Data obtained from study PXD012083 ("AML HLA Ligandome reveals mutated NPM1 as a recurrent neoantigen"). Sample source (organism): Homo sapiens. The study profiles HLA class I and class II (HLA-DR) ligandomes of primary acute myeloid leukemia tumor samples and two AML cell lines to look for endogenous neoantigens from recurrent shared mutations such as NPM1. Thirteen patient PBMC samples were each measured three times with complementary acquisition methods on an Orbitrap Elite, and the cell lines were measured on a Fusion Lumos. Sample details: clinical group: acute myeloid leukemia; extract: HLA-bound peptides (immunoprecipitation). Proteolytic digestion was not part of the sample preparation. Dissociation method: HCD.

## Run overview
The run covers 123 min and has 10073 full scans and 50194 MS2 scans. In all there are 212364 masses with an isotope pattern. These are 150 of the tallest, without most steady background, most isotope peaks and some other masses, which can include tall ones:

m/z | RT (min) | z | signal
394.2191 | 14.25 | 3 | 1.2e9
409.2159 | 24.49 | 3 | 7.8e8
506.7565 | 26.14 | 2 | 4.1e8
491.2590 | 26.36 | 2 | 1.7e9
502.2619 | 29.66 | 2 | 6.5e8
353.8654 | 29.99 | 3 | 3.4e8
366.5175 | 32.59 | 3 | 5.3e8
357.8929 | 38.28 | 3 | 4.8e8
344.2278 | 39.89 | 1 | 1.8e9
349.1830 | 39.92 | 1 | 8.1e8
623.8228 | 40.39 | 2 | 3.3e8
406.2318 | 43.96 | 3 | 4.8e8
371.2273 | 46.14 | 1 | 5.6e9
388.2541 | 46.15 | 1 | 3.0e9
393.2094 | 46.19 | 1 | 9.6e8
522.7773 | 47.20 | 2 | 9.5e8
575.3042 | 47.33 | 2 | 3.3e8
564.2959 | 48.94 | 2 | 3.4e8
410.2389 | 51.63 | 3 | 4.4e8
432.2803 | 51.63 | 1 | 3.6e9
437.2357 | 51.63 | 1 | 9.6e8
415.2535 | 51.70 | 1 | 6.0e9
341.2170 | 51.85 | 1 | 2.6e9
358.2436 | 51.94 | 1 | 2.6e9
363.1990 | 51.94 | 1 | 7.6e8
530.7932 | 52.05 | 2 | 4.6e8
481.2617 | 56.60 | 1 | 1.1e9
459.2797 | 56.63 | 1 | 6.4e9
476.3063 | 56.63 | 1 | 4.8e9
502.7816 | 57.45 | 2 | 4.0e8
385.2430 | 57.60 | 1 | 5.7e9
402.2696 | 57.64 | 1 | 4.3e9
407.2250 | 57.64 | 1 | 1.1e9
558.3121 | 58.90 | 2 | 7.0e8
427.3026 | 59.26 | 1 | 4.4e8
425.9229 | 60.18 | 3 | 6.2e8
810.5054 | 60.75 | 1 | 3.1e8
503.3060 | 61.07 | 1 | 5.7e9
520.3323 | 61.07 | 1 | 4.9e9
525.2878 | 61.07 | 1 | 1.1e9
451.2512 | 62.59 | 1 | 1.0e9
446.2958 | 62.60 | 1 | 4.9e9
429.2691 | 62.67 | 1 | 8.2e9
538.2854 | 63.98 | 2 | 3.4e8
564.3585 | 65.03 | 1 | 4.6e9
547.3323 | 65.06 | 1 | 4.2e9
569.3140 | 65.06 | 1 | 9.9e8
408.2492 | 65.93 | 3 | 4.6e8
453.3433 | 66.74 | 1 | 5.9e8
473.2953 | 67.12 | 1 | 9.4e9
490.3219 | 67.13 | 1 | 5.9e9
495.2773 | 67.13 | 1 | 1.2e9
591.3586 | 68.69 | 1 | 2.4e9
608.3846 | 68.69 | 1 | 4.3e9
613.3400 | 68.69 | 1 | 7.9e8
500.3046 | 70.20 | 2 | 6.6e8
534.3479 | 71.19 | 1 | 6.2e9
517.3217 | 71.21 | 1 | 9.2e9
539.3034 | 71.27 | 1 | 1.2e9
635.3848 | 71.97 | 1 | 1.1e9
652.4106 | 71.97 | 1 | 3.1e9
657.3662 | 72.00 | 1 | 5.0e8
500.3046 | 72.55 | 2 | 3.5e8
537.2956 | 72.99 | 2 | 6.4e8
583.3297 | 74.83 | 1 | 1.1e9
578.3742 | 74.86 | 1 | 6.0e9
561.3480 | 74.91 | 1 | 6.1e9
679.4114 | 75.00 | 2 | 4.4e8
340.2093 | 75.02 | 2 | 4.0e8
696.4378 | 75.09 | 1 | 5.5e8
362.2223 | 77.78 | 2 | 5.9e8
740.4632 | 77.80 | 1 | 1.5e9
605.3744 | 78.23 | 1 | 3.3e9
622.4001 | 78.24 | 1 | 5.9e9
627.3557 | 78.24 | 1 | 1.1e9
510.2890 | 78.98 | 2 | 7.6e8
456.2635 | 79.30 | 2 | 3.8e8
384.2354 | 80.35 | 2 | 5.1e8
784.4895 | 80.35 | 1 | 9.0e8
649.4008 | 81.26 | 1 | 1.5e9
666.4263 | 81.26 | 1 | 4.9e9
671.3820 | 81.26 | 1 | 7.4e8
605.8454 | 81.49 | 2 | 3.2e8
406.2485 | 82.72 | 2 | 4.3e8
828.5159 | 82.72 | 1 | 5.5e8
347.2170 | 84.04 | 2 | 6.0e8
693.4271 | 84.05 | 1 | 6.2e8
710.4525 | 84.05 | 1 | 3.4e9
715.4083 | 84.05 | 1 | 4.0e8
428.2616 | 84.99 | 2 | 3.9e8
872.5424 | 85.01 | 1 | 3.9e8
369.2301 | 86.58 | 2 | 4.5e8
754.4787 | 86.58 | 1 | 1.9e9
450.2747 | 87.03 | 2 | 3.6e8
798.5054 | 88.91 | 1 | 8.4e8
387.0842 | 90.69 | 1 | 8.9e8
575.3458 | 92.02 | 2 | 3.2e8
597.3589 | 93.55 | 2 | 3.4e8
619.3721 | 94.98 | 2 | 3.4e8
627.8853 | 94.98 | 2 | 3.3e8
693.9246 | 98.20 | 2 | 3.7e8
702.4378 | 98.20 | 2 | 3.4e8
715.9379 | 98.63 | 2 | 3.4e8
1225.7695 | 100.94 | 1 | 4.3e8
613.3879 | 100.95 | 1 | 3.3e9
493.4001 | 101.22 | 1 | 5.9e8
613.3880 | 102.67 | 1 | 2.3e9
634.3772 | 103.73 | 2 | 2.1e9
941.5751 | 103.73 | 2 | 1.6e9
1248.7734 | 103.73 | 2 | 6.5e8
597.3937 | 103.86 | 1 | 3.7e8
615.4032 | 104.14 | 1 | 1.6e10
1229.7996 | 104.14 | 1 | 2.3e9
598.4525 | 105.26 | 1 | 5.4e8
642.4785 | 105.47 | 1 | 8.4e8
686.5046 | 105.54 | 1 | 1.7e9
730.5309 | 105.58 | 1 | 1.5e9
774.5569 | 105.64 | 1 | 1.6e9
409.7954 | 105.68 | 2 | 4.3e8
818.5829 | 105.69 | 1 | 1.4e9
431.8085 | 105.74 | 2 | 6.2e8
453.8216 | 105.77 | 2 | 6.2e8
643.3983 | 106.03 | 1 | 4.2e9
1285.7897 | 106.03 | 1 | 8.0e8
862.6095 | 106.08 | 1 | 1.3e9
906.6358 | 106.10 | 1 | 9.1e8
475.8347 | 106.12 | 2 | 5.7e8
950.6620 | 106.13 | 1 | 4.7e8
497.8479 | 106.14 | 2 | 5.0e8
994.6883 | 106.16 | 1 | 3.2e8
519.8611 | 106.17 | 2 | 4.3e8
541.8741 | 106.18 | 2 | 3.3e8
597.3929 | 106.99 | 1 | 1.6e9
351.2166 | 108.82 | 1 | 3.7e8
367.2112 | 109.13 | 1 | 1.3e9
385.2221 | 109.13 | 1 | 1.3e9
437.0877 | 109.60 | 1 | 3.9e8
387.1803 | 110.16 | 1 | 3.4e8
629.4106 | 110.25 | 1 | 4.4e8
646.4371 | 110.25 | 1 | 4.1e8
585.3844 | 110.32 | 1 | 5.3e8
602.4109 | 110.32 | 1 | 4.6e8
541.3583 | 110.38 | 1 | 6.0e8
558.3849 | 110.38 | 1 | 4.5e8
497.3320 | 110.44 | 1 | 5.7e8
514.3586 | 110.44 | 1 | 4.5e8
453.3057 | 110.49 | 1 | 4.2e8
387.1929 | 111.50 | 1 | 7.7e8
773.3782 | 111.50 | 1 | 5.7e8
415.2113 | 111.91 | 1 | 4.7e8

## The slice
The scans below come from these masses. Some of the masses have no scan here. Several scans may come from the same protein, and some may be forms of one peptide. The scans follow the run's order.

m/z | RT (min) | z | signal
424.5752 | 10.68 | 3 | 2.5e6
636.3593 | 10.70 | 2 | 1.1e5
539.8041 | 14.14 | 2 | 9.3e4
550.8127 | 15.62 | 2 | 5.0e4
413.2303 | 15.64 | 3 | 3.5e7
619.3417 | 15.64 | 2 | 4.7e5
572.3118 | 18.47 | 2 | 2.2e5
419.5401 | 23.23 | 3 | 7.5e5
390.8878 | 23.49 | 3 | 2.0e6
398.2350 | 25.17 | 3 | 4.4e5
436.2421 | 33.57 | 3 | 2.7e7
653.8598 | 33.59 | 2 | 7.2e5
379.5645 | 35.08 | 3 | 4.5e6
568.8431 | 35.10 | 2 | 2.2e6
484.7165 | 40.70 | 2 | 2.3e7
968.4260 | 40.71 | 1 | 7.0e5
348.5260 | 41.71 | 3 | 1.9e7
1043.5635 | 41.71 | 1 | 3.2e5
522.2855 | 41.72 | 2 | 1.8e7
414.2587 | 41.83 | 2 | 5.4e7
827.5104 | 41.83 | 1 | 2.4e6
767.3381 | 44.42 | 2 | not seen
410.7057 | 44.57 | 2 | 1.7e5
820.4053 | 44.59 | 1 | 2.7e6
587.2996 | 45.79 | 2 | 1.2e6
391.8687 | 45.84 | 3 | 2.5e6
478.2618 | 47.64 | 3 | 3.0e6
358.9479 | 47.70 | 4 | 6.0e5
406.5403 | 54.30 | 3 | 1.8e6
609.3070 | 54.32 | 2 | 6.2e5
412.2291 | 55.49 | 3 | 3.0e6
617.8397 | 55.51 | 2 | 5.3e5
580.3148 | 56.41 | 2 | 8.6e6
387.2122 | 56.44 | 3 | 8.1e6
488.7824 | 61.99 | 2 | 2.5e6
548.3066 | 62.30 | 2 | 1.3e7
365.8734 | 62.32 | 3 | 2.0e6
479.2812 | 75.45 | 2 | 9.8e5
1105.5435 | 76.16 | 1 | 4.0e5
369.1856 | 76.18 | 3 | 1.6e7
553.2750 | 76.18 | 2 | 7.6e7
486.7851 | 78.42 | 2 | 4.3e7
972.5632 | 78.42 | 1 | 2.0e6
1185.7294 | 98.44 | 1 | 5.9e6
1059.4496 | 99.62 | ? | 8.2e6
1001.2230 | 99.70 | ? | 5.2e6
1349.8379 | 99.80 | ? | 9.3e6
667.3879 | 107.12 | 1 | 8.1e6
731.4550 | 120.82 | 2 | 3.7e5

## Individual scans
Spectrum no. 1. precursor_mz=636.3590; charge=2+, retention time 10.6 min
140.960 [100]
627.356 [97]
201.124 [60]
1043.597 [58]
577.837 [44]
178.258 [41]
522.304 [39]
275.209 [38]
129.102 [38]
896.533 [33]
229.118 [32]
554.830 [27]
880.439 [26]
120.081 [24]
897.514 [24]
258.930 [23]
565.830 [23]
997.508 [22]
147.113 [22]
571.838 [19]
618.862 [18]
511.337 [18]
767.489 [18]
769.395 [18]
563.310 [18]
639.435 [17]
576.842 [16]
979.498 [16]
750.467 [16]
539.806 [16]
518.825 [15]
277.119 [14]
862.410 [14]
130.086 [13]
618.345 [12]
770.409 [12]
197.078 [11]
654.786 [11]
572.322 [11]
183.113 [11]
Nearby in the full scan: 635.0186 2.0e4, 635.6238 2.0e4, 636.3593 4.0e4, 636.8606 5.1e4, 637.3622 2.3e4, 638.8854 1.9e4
Assignments:
- y1 +K, 147.113
- y2 +K, 275.209
- y4 +HV, 511.337
- y5 +K, 639.435
- y6 +Q, 767.489
- y7 +E, 896.533
- y8 +F, 1043.597
- y8(2+), 522.304
- y9(2+) +V, 571.838
- b2 +EV, 229.118
- b8, 997.508
- b9(2+) +K, 563.310
- y1-18, 129.102
- y1-17, 130.086
- y6-17, 750.467
- b7-18, 880.439
- b8-18, 979.498
- a2, 201.124
- precursor-18(2+), 627.356
- internal FE, 277.119
- imm. F, 120.081
Call: EVFEQKHVKK
Est. probability: 99%
From: Mitochondrial tRNA-specific 2-thiouridylase 1 (TRMU, O75648)

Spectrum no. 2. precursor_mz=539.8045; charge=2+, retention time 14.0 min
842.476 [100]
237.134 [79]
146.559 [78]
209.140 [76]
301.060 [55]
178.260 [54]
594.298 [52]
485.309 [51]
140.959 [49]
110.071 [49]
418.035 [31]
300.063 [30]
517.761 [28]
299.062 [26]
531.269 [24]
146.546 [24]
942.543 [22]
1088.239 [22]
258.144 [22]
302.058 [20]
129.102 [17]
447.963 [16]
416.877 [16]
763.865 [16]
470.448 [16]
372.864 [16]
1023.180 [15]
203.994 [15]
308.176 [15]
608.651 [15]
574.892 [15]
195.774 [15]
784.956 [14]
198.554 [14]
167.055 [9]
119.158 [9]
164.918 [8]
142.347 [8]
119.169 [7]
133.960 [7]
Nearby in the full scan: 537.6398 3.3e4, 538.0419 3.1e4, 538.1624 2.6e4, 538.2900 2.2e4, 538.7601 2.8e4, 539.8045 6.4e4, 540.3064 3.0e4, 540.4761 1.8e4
Assignments:
- y4, 485.309
- y8, 842.476
- b2 +HV, 237.134
- b3 +A, 308.176
- b6 +SAQ, 594.298
- y1-18, 129.102
- y2-17, 258.144
- a2, 209.140
- imm. H, 110.071
Call: HVASAQPIQK
Est. probability: 65%
From: Zinc finger protein 438 (ZNF438, Q7Z4V0), if the peptide is right

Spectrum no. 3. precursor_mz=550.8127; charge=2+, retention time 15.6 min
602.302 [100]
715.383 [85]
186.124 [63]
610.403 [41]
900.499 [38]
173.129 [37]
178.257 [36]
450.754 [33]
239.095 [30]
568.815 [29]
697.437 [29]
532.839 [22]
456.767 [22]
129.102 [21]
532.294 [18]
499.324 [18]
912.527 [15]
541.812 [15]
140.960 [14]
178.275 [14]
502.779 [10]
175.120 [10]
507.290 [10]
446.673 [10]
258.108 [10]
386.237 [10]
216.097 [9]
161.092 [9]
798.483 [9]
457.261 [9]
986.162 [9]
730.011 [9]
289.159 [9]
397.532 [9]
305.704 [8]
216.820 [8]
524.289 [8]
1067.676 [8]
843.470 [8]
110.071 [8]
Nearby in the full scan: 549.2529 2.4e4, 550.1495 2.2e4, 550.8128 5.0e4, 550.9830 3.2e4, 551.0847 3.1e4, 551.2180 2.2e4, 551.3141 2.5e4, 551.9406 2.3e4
Assignments:
- y1 +R, 175.120
- y2 +N, 289.159
- y6, 602.302
- y7 +I, 715.383
- y8 +K, 843.470
- y9 +G, 900.499
- y9(2+), 450.754
- y10(2+) +I, 507.290
- b4, 386.237
- b5 +I, 499.324
- a2, 173.129
- precursor-18(2+), 541.812
- internal GK, 186.124
Call: SIGKIGGAQNR
Est. probability: 99%
From: Macrophage migration inhibitory factor (MIF, P14174)

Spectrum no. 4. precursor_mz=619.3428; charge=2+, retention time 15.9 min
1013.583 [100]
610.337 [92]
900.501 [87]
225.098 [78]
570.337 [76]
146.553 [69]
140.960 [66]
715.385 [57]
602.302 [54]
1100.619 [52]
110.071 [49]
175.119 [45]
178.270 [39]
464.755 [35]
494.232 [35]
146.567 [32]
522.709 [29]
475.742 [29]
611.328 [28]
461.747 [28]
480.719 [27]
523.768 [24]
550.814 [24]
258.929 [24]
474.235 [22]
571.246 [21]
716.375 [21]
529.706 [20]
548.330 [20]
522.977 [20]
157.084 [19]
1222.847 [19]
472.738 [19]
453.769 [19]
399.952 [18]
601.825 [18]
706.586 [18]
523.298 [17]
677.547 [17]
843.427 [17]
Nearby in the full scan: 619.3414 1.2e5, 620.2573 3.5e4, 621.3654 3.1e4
Compared with scan 3, the neutral mass is about 137.06 Da heavier. Shared peaks include that scan's y1, y6, y7 and y9. Shifted by that mass: scan 3's b4 to 523.298 (b5 here).
Assignments:
- y1 +R, 175.119
- y6, 602.302
- y7 +I, 715.385
- y9 +GK, 900.501
- y10 +I, 1013.583
- y11 +S, 1100.619
- y11(2+), 550.814
- b2 +HS, 225.098
- b5 +IGK, 523.298
- b11-17(2+), 523.768
- precursor-18(2+), 610.337
- imm. H, 110.071
Call: HSIGKIGGAQNR
Est. probability: 99%
From: Macrophage migration inhibitory factor (MIF, P14174)

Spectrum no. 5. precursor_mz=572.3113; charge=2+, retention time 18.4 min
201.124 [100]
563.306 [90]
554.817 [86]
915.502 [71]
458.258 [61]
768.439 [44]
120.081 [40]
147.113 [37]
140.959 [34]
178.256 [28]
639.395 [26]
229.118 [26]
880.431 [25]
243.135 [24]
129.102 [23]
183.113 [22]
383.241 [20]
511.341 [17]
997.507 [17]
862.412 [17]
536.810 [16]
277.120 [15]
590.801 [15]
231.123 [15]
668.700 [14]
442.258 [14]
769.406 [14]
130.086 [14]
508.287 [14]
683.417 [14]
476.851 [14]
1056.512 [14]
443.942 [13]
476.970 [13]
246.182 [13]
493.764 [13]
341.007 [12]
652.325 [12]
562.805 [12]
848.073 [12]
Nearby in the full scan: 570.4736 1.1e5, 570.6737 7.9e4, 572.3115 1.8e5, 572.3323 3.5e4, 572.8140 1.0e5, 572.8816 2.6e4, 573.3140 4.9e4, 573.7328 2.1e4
Against scan 1, this peptide measures about 128.10 Da lighter. Recurring here: that scan's b2, b8 and y1. Moved by the same mass: that scan's y4 to 383.241 (y3 here), y5 to 511.341 (y4 here), y6 to 639.395 (y5 here), y7 to 768.439 (y6 here), y8 to 915.502 (y7 here).
Assignments:
- y1 +K, 147.113
- y2 +V, 246.182
- y3 +H, 383.241
- y4 +K, 511.341
- y5 +Q, 639.395
- y6 +E, 768.439
- y7 +F, 915.502
- y7(2+), 458.258
- b2 +EV, 229.118
- b8, 997.507
- y1-18, 129.102
- y1-17, 130.086
- b7-18, 880.431
- a2, 201.124
- precursor-18(2+), 563.306
- internal FE, 277.120
- imm. F, 120.081
Call: EVFEQKHVK
Est. probability: 99%
From: Mitochondrial tRNA-specific 2-thiouridylase 1 (TRMU, O75648)

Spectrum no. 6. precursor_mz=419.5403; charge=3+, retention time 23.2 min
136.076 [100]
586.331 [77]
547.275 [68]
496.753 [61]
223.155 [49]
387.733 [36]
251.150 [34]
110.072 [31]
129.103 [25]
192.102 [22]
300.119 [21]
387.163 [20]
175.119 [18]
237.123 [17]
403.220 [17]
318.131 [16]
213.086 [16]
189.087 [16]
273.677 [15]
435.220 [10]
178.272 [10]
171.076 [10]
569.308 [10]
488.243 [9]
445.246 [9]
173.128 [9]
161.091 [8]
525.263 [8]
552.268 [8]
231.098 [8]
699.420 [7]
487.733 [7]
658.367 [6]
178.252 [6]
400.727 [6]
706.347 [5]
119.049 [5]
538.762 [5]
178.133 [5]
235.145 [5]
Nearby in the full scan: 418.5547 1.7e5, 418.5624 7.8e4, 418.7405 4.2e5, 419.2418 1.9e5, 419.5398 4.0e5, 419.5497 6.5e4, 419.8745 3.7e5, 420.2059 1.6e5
Assignments:
- y1 +R, 175.119
- y4(2+) +KRS, 273.677
- y6(2+) +VE, 387.733
- y7(2+) +D, 445.246
- y8(2+) +C, 496.753
- y9(2+) +T, 547.275
- y5-17, 658.367
- y8-17(2+), 488.243
- y9-17(2+), 538.762
- a2, 237.123
- imm. Y, 136.076
Call: YTCDVEKRSR
Est. probability: 99%
From: Band 4.1-like protein 3 (EPB41L3, Q9Y2J2)

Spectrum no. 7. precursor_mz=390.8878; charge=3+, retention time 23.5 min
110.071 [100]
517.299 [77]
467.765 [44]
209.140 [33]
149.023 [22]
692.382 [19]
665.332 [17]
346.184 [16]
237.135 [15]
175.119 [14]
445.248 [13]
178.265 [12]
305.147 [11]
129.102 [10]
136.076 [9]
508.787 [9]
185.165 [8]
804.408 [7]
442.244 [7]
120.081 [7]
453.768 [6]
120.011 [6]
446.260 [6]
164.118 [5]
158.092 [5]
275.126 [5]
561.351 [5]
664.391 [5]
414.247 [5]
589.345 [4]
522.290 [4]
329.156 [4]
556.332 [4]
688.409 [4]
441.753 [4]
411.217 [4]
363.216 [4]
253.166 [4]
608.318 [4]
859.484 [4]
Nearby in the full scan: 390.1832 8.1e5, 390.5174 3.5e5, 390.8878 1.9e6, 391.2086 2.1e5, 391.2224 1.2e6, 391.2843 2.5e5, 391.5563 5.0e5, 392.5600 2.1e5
Assignments:
- y1 +R, 175.119
- y3 +GN, 346.184
- y4 +V, 445.248
- y5 +Y, 608.318
- y6 +G, 665.332
- y7(2+) +R, 411.217
- y8(2+) +I, 467.765
- y9(2+) +V, 517.299
- b2 +HV, 237.135
- b8(2+), 441.753
- y1-17, 158.092
- y3-17, 329.156
- y7-17, 804.408
- y9-17(2+), 508.787
- a2, 209.140
- imm. H, 110.071
- imm. Y, 136.076
Call: HVIRGYVGNR
Est. probability: 99%
From: Pyridoxal kinase (PDXK, O00764)

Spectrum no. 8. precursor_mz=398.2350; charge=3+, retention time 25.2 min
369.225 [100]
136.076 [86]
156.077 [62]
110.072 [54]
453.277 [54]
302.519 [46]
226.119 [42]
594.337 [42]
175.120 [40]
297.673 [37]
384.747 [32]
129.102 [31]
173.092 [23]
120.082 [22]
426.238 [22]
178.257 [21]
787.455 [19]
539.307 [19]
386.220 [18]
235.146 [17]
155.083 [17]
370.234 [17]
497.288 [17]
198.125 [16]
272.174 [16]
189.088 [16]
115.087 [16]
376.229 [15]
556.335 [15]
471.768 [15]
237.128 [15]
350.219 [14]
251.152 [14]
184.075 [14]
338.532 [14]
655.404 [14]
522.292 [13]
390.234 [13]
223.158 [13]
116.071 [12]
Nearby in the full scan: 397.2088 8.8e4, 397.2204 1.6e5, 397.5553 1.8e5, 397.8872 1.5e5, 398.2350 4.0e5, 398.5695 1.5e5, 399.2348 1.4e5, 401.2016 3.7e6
Assignments:
- y1 +R, 175.120
- y4 +PQR, 556.335
- y5 +V, 655.404
- y6(2+) +I, 384.747
- y7(2+) +H, 453.277
- y7(3+), 302.519
- y9(3+) +TV, 369.225
- b2 +ST, 189.088
- y4-17, 539.307
- internal VHI, 350.219
- imm. H, 110.072
Call: STVHIVPQRR
Est. probability: 99%
From: Mitogen-activated protein kinase kinase kinase 21 (MAP3K21, Q5TCX8)

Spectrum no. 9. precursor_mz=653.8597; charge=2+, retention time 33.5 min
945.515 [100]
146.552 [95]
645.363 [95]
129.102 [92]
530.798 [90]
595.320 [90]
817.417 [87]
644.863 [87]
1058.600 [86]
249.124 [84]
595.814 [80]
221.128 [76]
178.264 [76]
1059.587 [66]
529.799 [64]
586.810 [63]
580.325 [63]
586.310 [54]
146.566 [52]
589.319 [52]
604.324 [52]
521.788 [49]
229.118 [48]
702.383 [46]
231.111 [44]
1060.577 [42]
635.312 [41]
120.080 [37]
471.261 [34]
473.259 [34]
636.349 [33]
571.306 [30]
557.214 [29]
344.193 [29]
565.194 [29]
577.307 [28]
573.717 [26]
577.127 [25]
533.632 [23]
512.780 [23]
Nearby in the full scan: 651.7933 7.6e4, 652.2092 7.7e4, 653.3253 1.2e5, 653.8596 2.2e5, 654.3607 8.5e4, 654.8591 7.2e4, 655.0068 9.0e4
Assignments:
- y6, 702.383
- y7 +D, 817.417
- y8 +K, 945.515
- y8(2+), 473.259
- y9 +I, 1058.600
- y9(2+), 529.799
- y10(2+) +T, 580.325
- b2 +FT, 249.124
- b9, 1060.577
- b9(2+), 530.798
- b10(2+) +E, 595.320
- y2-18, 229.118
- b2-18, 231.111
- b3-18, 344.193
- b9-18(2+), 521.788
- b10-18(2+), 586.310
- b10-17(2+), 586.810
- a2, 221.128
- precursor-18(2+), 644.863
- imm. F, 120.080
- precursor-18(2+) 13C, 645.363
Call: FTIKDRNGKEV
Est. probability: 99%
From: Cold shock domain-containing protein E1 (CSDE1, O75534)

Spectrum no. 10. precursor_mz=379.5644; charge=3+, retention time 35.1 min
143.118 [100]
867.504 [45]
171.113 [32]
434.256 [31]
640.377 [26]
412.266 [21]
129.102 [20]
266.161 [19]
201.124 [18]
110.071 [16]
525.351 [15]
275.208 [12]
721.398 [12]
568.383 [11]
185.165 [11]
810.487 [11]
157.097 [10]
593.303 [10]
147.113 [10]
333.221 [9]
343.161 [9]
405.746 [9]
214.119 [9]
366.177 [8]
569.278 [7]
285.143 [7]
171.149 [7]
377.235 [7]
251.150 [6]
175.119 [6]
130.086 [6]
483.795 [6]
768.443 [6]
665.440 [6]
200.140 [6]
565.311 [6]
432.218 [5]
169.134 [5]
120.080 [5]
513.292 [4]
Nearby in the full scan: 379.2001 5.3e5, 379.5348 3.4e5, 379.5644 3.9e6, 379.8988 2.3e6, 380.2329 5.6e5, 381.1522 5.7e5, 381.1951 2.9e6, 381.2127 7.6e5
Assignments:
- y1 +K, 147.113
- y2 +K, 275.208
- y3 +H, 412.266
- y4 +I, 525.351
- y5 +D, 640.377
- y6(2+) +L, 377.235
- y7 +G, 810.487
- y7(2+), 405.746
- y8 +G, 867.504
- y8(2+), 434.256
- y9(2+) +V, 483.795
- b2 +AV, 171.113
- y1-18, 129.102
- y1-17, 130.086
- a2, 143.118
- internal VG, 157.097
- internal VGG, 214.119
- internal IH, 251.150
- internal HK, 266.161
- internal GGLD, 343.161
- internal DIH, 366.177
- imm. H, 110.071
Call: AVVGGLDIHKK
Est. probability: 99%
From: Calcineurin subunit B type 1 (PPP3R1, P63098)

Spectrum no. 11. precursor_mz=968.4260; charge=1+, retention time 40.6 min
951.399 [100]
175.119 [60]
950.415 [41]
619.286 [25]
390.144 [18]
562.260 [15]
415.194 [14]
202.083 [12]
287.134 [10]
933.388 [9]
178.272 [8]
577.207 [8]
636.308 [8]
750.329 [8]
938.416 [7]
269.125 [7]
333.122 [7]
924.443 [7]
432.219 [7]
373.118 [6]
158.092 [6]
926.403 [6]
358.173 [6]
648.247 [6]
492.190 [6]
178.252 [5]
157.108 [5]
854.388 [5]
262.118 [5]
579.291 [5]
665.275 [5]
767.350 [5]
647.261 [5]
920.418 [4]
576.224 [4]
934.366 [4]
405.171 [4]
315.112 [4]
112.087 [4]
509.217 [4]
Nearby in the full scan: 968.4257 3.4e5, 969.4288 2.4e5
Assignments:
- y1 +R, 175.119
- y4 +GAE, 432.219
- y5 +F, 579.291
- y6 +G, 636.308
- y7 +M, 767.350
- y8 +S, 854.388
- b2 +NS, 202.083
- b3 +M, 333.122
- b4 +G, 390.144
- b7 +FGA, 665.275
- y1-18, 157.108
- y4-17, 415.194
- y5-17, 562.260
- y6-17, 619.286
- y7-17, 750.329
- b4-17, 373.118
- b6-18, 576.224
- b6-17, 577.207
- b7-18, 647.261
- b7-17, 648.247
- precursor-18, 950.415
- precursor-17, 951.399
- internal GFG, 262.118
- imm. R-17, 112.087
Call: NSMGFGAER
Est. probability: 99%
From: Cold shock domain-containing protein E1 (CSDE1, O75534)

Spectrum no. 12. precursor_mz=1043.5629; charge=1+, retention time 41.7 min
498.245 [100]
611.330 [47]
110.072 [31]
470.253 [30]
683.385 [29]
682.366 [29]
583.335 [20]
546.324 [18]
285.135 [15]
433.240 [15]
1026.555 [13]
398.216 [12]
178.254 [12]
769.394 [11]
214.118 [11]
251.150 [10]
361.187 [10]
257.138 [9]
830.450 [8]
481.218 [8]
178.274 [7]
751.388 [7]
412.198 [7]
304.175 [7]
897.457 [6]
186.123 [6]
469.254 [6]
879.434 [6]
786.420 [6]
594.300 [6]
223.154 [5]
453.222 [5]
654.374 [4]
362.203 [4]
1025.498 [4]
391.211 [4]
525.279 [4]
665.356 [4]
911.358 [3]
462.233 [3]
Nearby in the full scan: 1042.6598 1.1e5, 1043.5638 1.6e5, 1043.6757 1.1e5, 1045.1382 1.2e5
Assignments:
- y3 +SQK, 362.203
- y4 +A, 433.240
- y5 +I, 546.324
- y6 +H, 683.385
- y7 +F, 830.450
- b2 +NV, 214.118
- b3 +F, 361.187
- b4 +H, 498.245
- b5 +I, 611.330
- b6 +A, 682.366
- b7 +S, 769.394
- b8 +Q, 897.457
- b4-17, 481.218
- b5-17, 594.300
- b7-18, 751.388
- a2, 186.123
- a4, 470.253
- a5, 583.335
- a6, 654.374
- internal HI-28, 223.154
- internal HI, 251.150
- internal FH-28, 257.138
- internal FH, 285.135
- internal FHI, 398.216
- internal FHIA, 469.254
- imm. H, 110.072
Call: NVFHIASQK
Est. probability: 99%
From: Ribosomal biogenesis factor (RBIS, Q8N0T1)

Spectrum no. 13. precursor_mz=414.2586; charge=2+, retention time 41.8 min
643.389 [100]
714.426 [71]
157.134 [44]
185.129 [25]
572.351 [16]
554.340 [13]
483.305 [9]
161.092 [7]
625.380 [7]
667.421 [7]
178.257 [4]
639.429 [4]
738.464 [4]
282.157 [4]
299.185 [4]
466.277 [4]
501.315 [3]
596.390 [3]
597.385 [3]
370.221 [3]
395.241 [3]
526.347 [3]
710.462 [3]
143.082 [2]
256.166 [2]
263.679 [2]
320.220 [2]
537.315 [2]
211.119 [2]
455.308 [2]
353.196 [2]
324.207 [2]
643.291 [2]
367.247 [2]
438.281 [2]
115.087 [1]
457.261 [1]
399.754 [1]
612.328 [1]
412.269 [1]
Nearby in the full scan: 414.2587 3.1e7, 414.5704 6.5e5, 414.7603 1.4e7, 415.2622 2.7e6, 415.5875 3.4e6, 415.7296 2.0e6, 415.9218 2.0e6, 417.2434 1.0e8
Assignments:
- y2 +AA, 161.092
- y5 +RLA, 501.315
- y6 +A, 572.351
- y7 +A, 643.389
- y8 +A, 714.426
- b2 +LA, 185.129
- b3 +A, 256.166
- b5 +AR, 483.305
- b6 +L, 596.390
- b7 +A, 667.421
- b8 +A, 738.464
- y2-18, 143.082
- b5-17, 466.277
- a2, 157.134
- a5, 455.308
- a7, 639.429
- internal AAR, 299.185
- internal AAAR, 370.221
- internal AARL, 412.269
Call: LAAARLAAA
Est. probability: 99%
From: Protein disulfide-isomerase A3 (PDIA3, P30101)

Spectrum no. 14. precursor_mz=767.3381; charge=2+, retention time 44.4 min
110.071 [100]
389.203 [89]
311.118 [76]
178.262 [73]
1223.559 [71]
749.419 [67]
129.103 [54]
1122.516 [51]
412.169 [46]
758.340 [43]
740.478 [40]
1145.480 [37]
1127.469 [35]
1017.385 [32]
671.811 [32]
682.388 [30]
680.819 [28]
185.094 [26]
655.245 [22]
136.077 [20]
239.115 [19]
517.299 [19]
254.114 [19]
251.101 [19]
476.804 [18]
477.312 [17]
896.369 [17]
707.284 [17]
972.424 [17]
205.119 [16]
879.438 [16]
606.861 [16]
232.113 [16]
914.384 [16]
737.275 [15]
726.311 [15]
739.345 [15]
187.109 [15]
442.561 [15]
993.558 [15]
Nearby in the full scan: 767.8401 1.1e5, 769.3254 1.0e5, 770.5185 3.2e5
Assignments:
- y2 +SV, 205.119
- y4 +PS, 389.203
- y5 +K, 517.299
- y9, 879.438
- y12 +GGE, 1122.516
- y13 +T, 1223.559
- y14(2+) +H, 680.819
- b2 +(+42.01)-MH, 311.118
- b3 +T, 412.169
- b6 +GGE, 655.245
- b9 +TSA, 914.384
- b10 +C, 1017.385
- b11 +K, 1145.480
- y2-18, 187.109
- y14-18(2+), 671.811
- b9-18, 896.369
- b11-18, 1127.469
- precursor-18(2+), 758.340
- internal PS, 185.094
- internal CK, 232.113
- internal HT, 239.115
- imm. H, 110.071
Call: (+42.01)-MHTGGETSACKPSSV
Est. probability: 99%
From: Dual specificity tyrosine-phosphorylation-regulated kinase 1A (DYRK1A, Q13627)

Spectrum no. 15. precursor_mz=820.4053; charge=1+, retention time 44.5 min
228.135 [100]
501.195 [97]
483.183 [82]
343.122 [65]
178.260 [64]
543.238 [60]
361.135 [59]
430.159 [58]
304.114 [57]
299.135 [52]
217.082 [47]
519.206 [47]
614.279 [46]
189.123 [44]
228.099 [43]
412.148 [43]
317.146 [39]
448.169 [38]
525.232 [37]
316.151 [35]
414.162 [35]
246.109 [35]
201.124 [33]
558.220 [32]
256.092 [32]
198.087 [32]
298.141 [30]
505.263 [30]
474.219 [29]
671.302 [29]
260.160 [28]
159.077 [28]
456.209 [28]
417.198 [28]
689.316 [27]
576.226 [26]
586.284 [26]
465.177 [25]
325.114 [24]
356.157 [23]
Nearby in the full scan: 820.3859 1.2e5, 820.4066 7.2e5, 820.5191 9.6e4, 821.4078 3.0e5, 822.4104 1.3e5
Assignments:
- y2 +GL, 189.123
- y3 +A, 260.160
- y6 +TGS, 505.263
- b2 +IS, 201.124
- b3 +D, 316.151
- b4 +T, 417.198
- b5 +G, 474.219
- b8 +SAG, 689.316
- b5-18, 456.209
- b6-18, 543.238
- b7-18, 614.279
- b8-18, 671.302
- internal TGS-18, 228.099
- internal TGS, 246.109
- internal SDT, 304.114
- internal TGSA, 317.146
- internal SDTG, 361.135
Call: ISDTGSAGL
Est. probability: 99%
From: Protein disulfide-isomerase A3 (PDIA3, P30101)

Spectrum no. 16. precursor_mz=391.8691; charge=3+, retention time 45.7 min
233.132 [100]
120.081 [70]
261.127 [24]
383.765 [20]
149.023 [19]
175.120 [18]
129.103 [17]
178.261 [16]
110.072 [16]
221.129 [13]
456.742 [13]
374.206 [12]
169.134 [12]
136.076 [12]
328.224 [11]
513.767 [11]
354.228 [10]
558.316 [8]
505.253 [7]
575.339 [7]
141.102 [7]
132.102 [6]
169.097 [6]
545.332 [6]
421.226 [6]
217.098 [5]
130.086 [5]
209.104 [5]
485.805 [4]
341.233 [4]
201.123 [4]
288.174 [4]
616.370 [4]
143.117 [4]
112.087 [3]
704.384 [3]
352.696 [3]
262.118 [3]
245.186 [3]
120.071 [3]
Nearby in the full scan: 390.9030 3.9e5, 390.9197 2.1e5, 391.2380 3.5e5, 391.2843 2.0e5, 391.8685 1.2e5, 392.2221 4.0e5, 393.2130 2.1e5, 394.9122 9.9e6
Assignments:
- y1 +R, 175.120
- y4 +PFR, 575.339
- y4(2+), 288.174
- y5 +E, 704.384
- y5(2+), 352.696
- y6(2+) +H, 421.226
- y7(2+) +A, 456.742
- y8(2+) +N, 513.767
- b2 +FN, 262.118
- y4-17, 558.316
- y8-17(2+), 505.253
- imm. H, 110.072
- imm. R-17, 112.087
- imm. F, 120.081
Call: FNAHEPFRR
Est. probability: 99%
From: E3 ubiquitin-protein ligase RNF5 (RNF5, Q99942)

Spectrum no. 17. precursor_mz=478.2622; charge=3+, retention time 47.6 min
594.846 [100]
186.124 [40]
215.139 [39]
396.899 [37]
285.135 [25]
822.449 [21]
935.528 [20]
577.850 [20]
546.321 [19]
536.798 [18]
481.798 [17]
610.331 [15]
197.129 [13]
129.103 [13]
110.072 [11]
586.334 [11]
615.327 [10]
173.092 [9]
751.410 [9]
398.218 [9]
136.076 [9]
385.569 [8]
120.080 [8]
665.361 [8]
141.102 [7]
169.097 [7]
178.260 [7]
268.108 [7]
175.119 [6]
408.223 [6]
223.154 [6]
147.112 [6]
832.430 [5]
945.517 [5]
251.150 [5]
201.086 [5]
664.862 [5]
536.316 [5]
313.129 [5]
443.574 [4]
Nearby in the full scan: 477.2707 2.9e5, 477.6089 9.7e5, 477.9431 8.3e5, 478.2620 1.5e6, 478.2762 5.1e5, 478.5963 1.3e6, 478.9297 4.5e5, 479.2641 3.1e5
Against scan 12, the neutral mass is about 389.21 Da heavier. Moved by the same mass: scan 12's y3 to 751.410 (y6 here), y4 to 822.449 (y7 here), y5 to 935.528 (y8 here).
Assignments:
- y1 +K, 147.112
- y3 +NF, 408.223
- y4 +K, 536.316
- y6 +SQ, 751.410
- y7 +A, 822.449
- y8 +I, 935.528
- y9(2+) +H, 536.798
- y10(2+) +F, 610.331
- y1-18, 129.103
- a2, 186.124
- internal FHI, 398.218
- imm. H, 110.072
- imm. F, 120.080
Call: NVFHIASQKNFK
Est. probability: 99%
From: Ribosomal biogenesis factor (RBIS, Q8N0T1)

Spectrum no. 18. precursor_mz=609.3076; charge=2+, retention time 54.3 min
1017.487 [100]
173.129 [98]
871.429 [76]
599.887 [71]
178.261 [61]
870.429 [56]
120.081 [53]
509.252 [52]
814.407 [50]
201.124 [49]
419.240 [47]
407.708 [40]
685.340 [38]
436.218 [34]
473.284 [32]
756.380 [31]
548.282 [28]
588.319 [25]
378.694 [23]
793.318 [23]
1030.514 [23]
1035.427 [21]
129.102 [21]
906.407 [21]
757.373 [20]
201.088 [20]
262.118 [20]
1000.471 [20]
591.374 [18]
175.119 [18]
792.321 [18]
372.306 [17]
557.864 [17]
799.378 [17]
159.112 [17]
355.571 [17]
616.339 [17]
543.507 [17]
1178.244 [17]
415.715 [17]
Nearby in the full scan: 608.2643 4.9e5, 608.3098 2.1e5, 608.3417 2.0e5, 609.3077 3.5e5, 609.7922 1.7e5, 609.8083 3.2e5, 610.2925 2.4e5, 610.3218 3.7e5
Assignments:
- y1 +R, 175.119
- y3 +PF, 419.240
- y4 +E, 548.282
- y5 +H, 685.340
- y6 +A, 756.380
- y6(2+), 378.694
- y7 +N, 870.429
- y8 +F, 1017.487
- y8(2+), 509.252
- b2 +TV, 201.124
- b7, 799.378
- y8-17, 1000.471
- a2, 173.129
- internal FN, 262.118
- imm. F, 120.081
Call: TVFNAHEPFR
Est. probability: 99%
From: E3 ubiquitin-protein ligase RNF5 (RNF5, Q99942)

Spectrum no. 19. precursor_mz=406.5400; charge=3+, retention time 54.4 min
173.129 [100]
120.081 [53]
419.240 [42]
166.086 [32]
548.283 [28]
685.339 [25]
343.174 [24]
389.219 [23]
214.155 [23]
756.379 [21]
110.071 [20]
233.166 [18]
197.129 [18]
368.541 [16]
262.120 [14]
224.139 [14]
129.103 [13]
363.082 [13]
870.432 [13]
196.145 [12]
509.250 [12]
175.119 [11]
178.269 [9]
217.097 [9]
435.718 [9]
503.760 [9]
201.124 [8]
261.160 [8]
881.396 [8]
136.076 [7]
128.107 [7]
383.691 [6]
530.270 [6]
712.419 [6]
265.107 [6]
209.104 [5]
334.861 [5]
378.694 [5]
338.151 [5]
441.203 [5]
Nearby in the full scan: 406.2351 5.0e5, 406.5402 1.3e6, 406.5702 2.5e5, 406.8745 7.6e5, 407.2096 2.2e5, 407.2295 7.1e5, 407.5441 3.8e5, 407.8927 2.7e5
Same neutral mass as scan 18, at another charge and at about the same time. Shared peaks include scan 18's y1, y3, y4, y5, y6, y6(2+), y7 and y8(2+).
Assignments:
- y1 +R, 175.119
- y3 +PF, 419.240
- y4 +E, 548.283
- y5 +H, 685.339
- y5(2+), 343.174
- y6 +A, 756.379
- y6(2+), 378.694
- y7 +N, 870.432
- y7(2+), 435.718
- y8(2+) +F, 509.250
- b2 +TV, 201.124
- y4-18, 530.270
- a2, 173.129
- internal AH, 209.104
- internal FN, 262.120
- imm. H, 110.071
- imm. F, 120.081
Call: TVFNAHEPFR
Est. probability: 99%
From: E3 ubiquitin-protein ligase RNF5 (RNF5, Q99942)

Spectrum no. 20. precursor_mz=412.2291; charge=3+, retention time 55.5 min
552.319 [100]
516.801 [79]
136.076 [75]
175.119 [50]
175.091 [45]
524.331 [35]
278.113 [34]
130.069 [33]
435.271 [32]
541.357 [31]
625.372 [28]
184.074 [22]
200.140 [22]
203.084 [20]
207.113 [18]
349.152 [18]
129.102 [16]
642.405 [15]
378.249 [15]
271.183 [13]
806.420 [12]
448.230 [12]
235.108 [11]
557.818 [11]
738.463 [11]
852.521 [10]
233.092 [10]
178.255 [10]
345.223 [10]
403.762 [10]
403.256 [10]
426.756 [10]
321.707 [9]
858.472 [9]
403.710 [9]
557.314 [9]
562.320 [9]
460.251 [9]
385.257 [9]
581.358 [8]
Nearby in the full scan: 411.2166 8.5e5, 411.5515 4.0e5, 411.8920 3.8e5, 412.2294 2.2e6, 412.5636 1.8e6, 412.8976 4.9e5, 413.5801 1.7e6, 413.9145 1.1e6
Assignments:
- y1 +R, 175.119
- y4 +PLR, 541.357
- y4(2+), 271.183
- y5 +T, 642.405
- y5(2+), 321.707
- y6(2+) +I, 378.249
- y7(2+) +N, 435.271
- y8(2+) +Y, 516.801
- y9(2+) +A, 552.319
- b2 +MA, 203.084
- y4-17, 524.331
- y5-17, 625.372
- y6-17, 738.463
- y7-17(2+), 426.756
- a2, 175.091
- internal AY-28, 207.113
- internal AY, 235.108
- internal YN, 278.113
- internal AYN, 349.152
- imm. Y, 136.076
Call: MAYNITPLRR
Est. probability: 99%
From: Cold shock domain-containing protein E1 (CSDE1, O75534)

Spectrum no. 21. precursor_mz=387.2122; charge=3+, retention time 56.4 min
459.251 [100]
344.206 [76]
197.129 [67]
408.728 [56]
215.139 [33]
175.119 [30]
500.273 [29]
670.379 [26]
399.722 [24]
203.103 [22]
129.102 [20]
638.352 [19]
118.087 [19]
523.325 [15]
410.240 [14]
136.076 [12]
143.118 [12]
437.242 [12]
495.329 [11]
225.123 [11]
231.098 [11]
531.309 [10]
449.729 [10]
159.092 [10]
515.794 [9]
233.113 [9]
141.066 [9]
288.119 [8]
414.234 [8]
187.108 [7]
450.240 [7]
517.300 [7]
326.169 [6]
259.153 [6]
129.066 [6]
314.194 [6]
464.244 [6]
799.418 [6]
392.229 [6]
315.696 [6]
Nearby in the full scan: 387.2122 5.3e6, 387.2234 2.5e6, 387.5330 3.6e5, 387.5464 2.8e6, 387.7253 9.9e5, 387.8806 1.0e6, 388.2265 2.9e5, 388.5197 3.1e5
Assignments:
- y1 +R, 175.119
- y3 +WR, 517.300
- y3(2+), 259.153
- y4(2+) +I, 315.696
- y5(2+) +G, 344.206
- y6(2+) +E, 408.728
- y7(2+) +T, 459.251
- y8(2+) +L, 515.794
- y2-17, 314.194
- y3-17, 500.273
- y5-17, 670.379
- y6-17, 799.418
- y6-18(2+), 399.722
- b2-18, 225.123
- b3-18, 326.169
- a2, 215.139
- internal TE-28, 203.103
- internal TE, 231.098
- internal TEG, 288.119
- imm. W, 159.092
Call: ELTEGIWRR
Est. probability: 99%
From: FACT complex subunit SSRP1 (SSRP1, Q08945)

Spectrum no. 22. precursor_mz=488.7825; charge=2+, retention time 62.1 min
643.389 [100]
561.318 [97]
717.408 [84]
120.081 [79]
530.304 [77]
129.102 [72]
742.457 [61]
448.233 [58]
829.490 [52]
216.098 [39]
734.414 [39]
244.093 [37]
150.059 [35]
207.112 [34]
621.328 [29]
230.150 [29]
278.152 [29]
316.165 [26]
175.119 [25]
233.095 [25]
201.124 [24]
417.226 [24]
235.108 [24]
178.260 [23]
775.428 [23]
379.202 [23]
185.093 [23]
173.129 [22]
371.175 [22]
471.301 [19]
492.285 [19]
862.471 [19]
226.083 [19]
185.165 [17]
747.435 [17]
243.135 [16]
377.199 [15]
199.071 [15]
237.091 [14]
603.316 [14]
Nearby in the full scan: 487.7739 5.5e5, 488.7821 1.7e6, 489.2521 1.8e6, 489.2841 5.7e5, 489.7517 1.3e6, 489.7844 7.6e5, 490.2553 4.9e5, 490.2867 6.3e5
Assignments:
- y1 +R, 175.119
- y4 +LNQ, 530.304
- y5 +I, 643.389
- y6 +V, 742.457
- y7 +S, 829.490
- b2 +FS, 235.108
- b3-18, 316.165
- a2, 207.112
- imm. F, 120.081
Call: FSVILNQR
Est. probability: 99%
From: Cold shock domain-containing protein E1 (CSDE1, O75534)

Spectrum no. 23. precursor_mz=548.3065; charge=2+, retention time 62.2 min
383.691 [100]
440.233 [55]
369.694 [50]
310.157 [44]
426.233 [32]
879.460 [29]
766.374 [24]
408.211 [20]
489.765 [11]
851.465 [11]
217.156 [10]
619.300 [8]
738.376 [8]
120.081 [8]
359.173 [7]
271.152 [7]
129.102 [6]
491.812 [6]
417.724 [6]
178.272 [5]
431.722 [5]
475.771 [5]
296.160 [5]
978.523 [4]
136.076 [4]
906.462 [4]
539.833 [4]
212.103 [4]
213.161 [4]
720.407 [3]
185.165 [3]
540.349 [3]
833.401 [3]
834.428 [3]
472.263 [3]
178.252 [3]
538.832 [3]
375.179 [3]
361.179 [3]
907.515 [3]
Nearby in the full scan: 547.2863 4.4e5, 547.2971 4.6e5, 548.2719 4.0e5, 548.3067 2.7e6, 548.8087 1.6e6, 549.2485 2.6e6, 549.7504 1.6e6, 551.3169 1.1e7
Assignments:
- y2 +VV, 217.156
- b2 +NR, 271.152
- b3 +H, 408.211
- b5(2+) +PN, 310.157
- b6 +F, 766.374
- b6(2+), 383.691
- b7 +L, 879.460
- b7(2+), 440.233
- b8 +V, 978.523
- b8(2+), 489.765
- b6-17(2+), 375.179
- b7-17(2+), 431.722
- a6, 738.376
- a7, 851.465
- internal LV-28, 185.165
- internal PN, 212.103
- internal LV, 213.161
- internal PNF, 359.173
- imm. F, 120.081
Call: NRHPNFLVV
Est. probability: 99%
From: V-type proton ATPase subunit F (ATP6V1F, Q16864)

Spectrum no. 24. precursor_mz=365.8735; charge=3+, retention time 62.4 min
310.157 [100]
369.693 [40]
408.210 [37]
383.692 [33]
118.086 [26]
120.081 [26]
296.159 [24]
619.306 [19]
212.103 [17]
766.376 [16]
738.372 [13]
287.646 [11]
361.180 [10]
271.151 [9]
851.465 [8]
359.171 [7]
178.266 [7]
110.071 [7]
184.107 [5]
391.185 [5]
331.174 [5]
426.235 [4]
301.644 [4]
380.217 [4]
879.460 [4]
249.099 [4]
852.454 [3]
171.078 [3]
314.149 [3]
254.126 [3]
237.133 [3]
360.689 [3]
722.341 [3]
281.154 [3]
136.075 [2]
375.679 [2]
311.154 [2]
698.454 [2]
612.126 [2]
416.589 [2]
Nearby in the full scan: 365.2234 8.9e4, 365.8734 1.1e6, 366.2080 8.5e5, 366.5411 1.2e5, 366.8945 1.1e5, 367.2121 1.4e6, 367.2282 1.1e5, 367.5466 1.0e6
Same neutral mass as scan 23, at another charge and at about the same time. Recurring here: that scan's b2, b3, b5(2+), b6, b6(2+) and b7.
Assignments:
- y1 +V, 118.086
- b2 +NR, 271.151
- b3 +H, 408.210
- b5 +PN, 619.306
- b5(2+), 310.157
- b6 +F, 766.376
- b6(2+), 383.692
- b7 +L, 879.460
- b2-17, 254.126
- b3-17, 391.185
- b5-17(2+), 301.644
- a3, 380.217
- a7, 851.465
- internal PN-28, 184.107
- internal PN, 212.103
- internal PNF, 359.171
- imm. H, 110.071
- imm. F, 120.081
Call: NRHPNFLVV
Est. probability: 99%
From: V-type proton ATPase subunit F (ATP6V1F, Q16864)

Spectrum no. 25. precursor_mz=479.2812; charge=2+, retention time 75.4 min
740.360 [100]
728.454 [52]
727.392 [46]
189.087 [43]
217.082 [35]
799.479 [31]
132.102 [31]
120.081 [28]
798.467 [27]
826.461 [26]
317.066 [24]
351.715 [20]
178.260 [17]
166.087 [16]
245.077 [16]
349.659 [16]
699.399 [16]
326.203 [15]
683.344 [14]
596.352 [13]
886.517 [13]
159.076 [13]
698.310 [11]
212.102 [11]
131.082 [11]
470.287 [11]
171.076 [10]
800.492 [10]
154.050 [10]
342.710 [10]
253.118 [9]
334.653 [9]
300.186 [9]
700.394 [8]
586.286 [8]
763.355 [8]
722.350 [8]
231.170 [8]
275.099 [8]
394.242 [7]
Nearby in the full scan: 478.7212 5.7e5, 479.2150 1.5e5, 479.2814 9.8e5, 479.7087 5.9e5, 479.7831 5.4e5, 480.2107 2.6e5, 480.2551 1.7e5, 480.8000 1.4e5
Assignments:
- y1 +L, 132.102
- y2 +V, 231.170
- y6, 728.454
- y7 +A, 799.479
- y8 +S, 886.517
- b2 +AS, 159.076
- b6, 596.352
- b7 +M, 727.392
- b8 +V, 826.461
- b3-18, 212.102
- a2, 131.082
- a7, 699.399
- a8, 798.467
Call: ASAPRLMVL
Est. probability: 99%
From: Cold shock domain-containing protein E1 (CSDE1, O75534)

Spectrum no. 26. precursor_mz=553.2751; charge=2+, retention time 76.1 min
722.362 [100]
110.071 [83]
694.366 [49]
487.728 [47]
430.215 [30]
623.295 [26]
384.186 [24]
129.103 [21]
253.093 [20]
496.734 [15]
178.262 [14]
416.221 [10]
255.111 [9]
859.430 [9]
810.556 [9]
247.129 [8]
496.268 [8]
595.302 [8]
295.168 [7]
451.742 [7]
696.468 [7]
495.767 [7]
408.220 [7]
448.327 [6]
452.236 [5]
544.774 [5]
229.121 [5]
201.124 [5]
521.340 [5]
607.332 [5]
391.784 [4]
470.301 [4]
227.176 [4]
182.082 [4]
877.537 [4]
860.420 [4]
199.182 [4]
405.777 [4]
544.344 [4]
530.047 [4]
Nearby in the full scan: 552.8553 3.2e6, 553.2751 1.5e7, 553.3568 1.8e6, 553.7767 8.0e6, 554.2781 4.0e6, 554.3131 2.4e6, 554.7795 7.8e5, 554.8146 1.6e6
Assignments:
- y2 +DL, 247.129
- y3 +H, 384.186
- y8(2+), 495.767
- b5, 623.295
- b6 +V, 722.362
- b7 +H, 859.430
- b7(2+), 430.215
- b8(2+) +D, 487.728
- y2-18, 229.121
- b2-17, 255.111
- a5, 595.302
- a6, 694.366
- internal HD, 253.093
- imm. H, 110.071
- y8(2+) 13C, 496.268
Call: DRFGFVHDL
Est. probability: 99%
From: Clathrin heavy chain 2 (CLTCL1, P53675)

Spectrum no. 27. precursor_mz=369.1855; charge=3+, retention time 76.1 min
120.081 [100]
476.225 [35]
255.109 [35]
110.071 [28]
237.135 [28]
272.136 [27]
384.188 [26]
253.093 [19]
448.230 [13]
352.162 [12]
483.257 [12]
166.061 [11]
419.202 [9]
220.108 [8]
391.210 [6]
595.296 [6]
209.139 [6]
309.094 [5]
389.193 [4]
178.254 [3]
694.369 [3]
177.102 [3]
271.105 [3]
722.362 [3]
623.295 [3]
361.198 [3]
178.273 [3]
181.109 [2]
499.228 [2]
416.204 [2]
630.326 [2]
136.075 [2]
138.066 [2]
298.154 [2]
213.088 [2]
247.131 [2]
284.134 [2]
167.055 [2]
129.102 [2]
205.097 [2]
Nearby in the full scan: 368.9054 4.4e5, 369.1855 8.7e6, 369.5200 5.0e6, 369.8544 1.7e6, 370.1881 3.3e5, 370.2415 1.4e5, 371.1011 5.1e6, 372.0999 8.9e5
The same neutral mass as scan 26, at another charge and at about the same time. Shared peaks include scan 26's b5, b6, y2 and y3.
Assignments:
- y2 +DL, 247.131
- y3 +H, 384.188
- y4 +V, 483.257
- y5 +F, 630.326
- b2 +DR, 272.136
- b3 +F, 419.202
- b4 +G, 476.225
- b5 +F, 623.295
- b6 +V, 722.362
- b2-17, 255.109
- a3, 391.210
- a4, 448.230
- a5, 595.296
- a6, 694.369
- internal FG-28, 177.102
- internal FG, 205.097
- internal VH-28, 209.139
- internal VH, 237.135
- internal HD, 253.093
- internal VHD, 352.162
- internal RFG, 361.198
- internal FVHD, 499.228
- imm. H, 110.071
- imm. F, 120.081
Call: DRFGFVHDL
Est. probability: 99%
From: Clathrin heavy chain 2 (CLTCL1, P53675)

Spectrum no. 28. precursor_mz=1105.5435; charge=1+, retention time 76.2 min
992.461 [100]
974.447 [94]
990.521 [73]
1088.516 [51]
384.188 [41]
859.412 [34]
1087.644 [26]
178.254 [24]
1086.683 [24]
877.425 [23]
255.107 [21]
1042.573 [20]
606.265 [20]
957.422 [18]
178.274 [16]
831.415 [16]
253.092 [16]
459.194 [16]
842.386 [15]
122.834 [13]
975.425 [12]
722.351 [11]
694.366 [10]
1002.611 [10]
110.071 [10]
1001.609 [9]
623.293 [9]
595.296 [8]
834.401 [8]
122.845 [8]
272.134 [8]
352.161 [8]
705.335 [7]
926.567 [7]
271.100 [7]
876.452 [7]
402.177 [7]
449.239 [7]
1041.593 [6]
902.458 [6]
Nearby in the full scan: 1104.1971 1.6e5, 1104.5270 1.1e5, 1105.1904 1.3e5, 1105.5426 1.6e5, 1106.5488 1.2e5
The same neutral mass as scan 26, in a different charge state and at about the same time. Recurring here: scan 26's b5, b6, b7 and y3.
Assignments:
- y3 +HDL, 384.188
- y7, 834.401
- y8 +R, 990.521
- b2 +DR, 272.134
- b5 +FGF, 623.293
- b6 +V, 722.351
- b7 +H, 859.412
- b8 +D, 974.447
- b4-17, 459.194
- b5-17, 606.265
- b6-17, 705.335
- b7-17, 842.386
- b8-17, 957.422
- a5, 595.296
- a6, 694.366
- precursor-17, 1088.516
- internal HD, 253.092
- internal VHD, 352.161
- imm. H, 110.071
Call: DRFGFVHDL
Est. probability: 99%
From: Clathrin heavy chain 2 (CLTCL1, P53675)

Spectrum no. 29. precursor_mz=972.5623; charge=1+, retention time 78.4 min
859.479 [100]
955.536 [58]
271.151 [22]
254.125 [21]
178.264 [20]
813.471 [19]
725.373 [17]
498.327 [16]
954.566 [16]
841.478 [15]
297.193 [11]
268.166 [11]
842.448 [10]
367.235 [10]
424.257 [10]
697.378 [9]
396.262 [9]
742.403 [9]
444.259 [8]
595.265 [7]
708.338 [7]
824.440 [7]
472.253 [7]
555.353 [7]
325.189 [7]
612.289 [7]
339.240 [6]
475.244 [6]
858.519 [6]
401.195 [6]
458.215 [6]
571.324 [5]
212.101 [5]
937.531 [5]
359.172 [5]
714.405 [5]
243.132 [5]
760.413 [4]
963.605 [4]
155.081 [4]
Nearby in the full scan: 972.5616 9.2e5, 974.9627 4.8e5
Assignments:
- y5, 498.327
- y6 +G, 555.353
- y8 +RF, 858.519
- b2 +NR, 271.151
- b4 +FG, 475.244
- b7 +PGL, 742.403
- b8 +V, 841.478
- b4-17, 458.215
- b6-17, 612.289
- b7-17, 725.373
- b8-17, 824.440
- a7, 714.405
- a8, 813.471
- precursor-18, 954.566
- precursor-17, 955.536
- internal PGL, 268.166
- internal GPGL, 325.189
- internal FGPG, 359.172
- internal PGLV, 367.235
Call: NRFGPGLVI
Est. probability: 99%
From: CDAN1-interacting nuclease 1 (CDIN1, Q9Y2V0)

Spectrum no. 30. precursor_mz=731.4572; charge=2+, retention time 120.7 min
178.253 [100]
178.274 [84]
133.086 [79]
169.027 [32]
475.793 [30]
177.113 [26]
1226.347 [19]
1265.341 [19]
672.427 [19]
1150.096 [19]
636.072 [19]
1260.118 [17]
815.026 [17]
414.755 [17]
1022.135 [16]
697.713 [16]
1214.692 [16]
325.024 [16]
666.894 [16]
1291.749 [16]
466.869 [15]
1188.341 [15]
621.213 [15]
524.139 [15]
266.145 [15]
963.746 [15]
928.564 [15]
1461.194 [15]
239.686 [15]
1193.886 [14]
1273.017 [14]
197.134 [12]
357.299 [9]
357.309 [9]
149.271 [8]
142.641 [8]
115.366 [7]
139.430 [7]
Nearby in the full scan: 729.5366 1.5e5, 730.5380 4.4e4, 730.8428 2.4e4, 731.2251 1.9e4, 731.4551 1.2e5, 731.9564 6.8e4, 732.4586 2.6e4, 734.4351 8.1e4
Assignments: none made
Call: not identified

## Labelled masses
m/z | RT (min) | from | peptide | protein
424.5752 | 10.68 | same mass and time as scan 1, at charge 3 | EVFEQKHVKK | TRMU
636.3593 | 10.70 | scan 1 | EVFEQKHVKK | TRMU
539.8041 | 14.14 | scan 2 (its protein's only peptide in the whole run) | HVASAQPIQK (uncertain) | ZNF438, if the peptide is right (rests on one peptide)
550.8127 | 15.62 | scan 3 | SIGKIGGAQNR | MIF
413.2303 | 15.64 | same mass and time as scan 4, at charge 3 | HSIGKIGGAQNR | MIF
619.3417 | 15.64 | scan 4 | HSIGKIGGAQNR | MIF
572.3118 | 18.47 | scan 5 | EVFEQKHVK | TRMU
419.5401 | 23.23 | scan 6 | YTCDVEKRSR | EPB41L3
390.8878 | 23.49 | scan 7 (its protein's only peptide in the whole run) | HVIRGYVGNR | PDXK (rests on one peptide)
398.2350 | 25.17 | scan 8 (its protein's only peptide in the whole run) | STVHIVPQRR | MAP3K21 (rests on one peptide)
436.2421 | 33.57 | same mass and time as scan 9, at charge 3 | FTIKDRNGKEV | CSDE1
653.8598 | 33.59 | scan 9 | FTIKDRNGKEV | CSDE1
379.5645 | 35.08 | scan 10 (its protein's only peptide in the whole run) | AVVGGLDIHKK | PPP3R1 (rests on one peptide)
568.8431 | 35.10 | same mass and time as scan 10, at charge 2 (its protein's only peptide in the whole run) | AVVGGLDIHKK | PPP3R1 (rests on one peptide)
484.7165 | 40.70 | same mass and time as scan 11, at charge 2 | NSMGFGAER | CSDE1
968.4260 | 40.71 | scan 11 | NSMGFGAER | CSDE1
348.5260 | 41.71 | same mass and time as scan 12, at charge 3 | NVFHIASQK | RBIS
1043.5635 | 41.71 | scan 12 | NVFHIASQK | RBIS
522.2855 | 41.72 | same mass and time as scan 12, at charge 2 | NVFHIASQK | RBIS
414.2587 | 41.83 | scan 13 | LAAARLAAA | PDIA3
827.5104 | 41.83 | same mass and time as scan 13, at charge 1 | LAAARLAAA | PDIA3
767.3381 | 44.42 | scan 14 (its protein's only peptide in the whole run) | (+42.01)-MHTGGETSACKPSSV | DYRK1A (rests on one peptide)
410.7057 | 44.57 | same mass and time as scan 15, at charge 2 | ISDTGSAGL | PDIA3
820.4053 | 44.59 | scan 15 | ISDTGSAGL | PDIA3
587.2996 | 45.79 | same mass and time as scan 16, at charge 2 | FNAHEPFRR | RNF5
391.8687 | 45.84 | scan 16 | FNAHEPFRR | RNF5
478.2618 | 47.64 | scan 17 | NVFHIASQKNFK | RBIS
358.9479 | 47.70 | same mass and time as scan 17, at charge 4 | NVFHIASQKNFK | RBIS
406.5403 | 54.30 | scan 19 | TVFNAHEPFR | RNF5
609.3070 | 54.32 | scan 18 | TVFNAHEPFR | RNF5
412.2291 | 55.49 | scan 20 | MAYNITPLRR | CSDE1
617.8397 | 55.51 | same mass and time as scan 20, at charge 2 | MAYNITPLRR | CSDE1
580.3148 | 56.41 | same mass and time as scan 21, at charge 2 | ELTEGIWRR | SSRP1
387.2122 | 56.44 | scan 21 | ELTEGIWRR | SSRP1
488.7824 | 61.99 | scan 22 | FSVILNQR | CSDE1
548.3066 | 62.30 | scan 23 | NRHPNFLVV | ATP6V1F
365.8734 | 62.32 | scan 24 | NRHPNFLVV | ATP6V1F
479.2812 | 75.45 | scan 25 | ASAPRLMVL | CSDE1
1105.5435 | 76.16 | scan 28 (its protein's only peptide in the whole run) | DRFGFVHDL | CLTCL1 (rests on one peptide)
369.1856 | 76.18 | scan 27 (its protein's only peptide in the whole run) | DRFGFVHDL | CLTCL1 (rests on one peptide)
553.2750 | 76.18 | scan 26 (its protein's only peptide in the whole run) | DRFGFVHDL | CLTCL1 (rests on one peptide)
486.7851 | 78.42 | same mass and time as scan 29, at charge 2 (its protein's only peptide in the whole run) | NRFGPGLVI | CDIN1 (rests on one peptide)
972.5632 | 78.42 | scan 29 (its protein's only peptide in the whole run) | NRFGPGLVI | CDIN1 (rests on one peptide)
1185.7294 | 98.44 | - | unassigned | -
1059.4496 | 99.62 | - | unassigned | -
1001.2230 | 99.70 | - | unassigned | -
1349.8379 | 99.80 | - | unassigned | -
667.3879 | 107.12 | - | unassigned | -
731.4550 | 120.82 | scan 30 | unassigned | -

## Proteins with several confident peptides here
- Scans 1 and 5: 2 peptides of Mitochondrial tRNA-specific 2-thiouridylase 1 (TRMU, O75648). These scans cover residues 137-146 of its 421 residues.
- Scans 3 and 4: 2 peptides of Macrophage migration inhibitory factor (MIF, P14174). These scans cover residues 63-74 of its 115 residues.
- Scans 9, 11, 20, 22 and 25: 5 peptides of Cold shock domain-containing protein E1 (CSDE1, O75534). These scans cover residues 231-241, 666-675, 719-726, 765-773 and 781-789 of its 798 residues.
- Scans 12 and 17: 2 peptides of Ribosomal biogenesis factor (RBIS, Q8N0T1). These scans cover residues 13-24 of its 100 residues.
- Scans 13 and 15: 2 peptides of Protein disulfide-isomerase A3 (PDIA3, P30101). These scans cover residues 16-24 and 39-47 of its 505 residues.
- Scans 16, 18 and 19: 2 peptides of E3 ubiquitin-protein ligase RNF5 (RNF5, Q99942). These scans cover residues 136-146 of its 180 residues.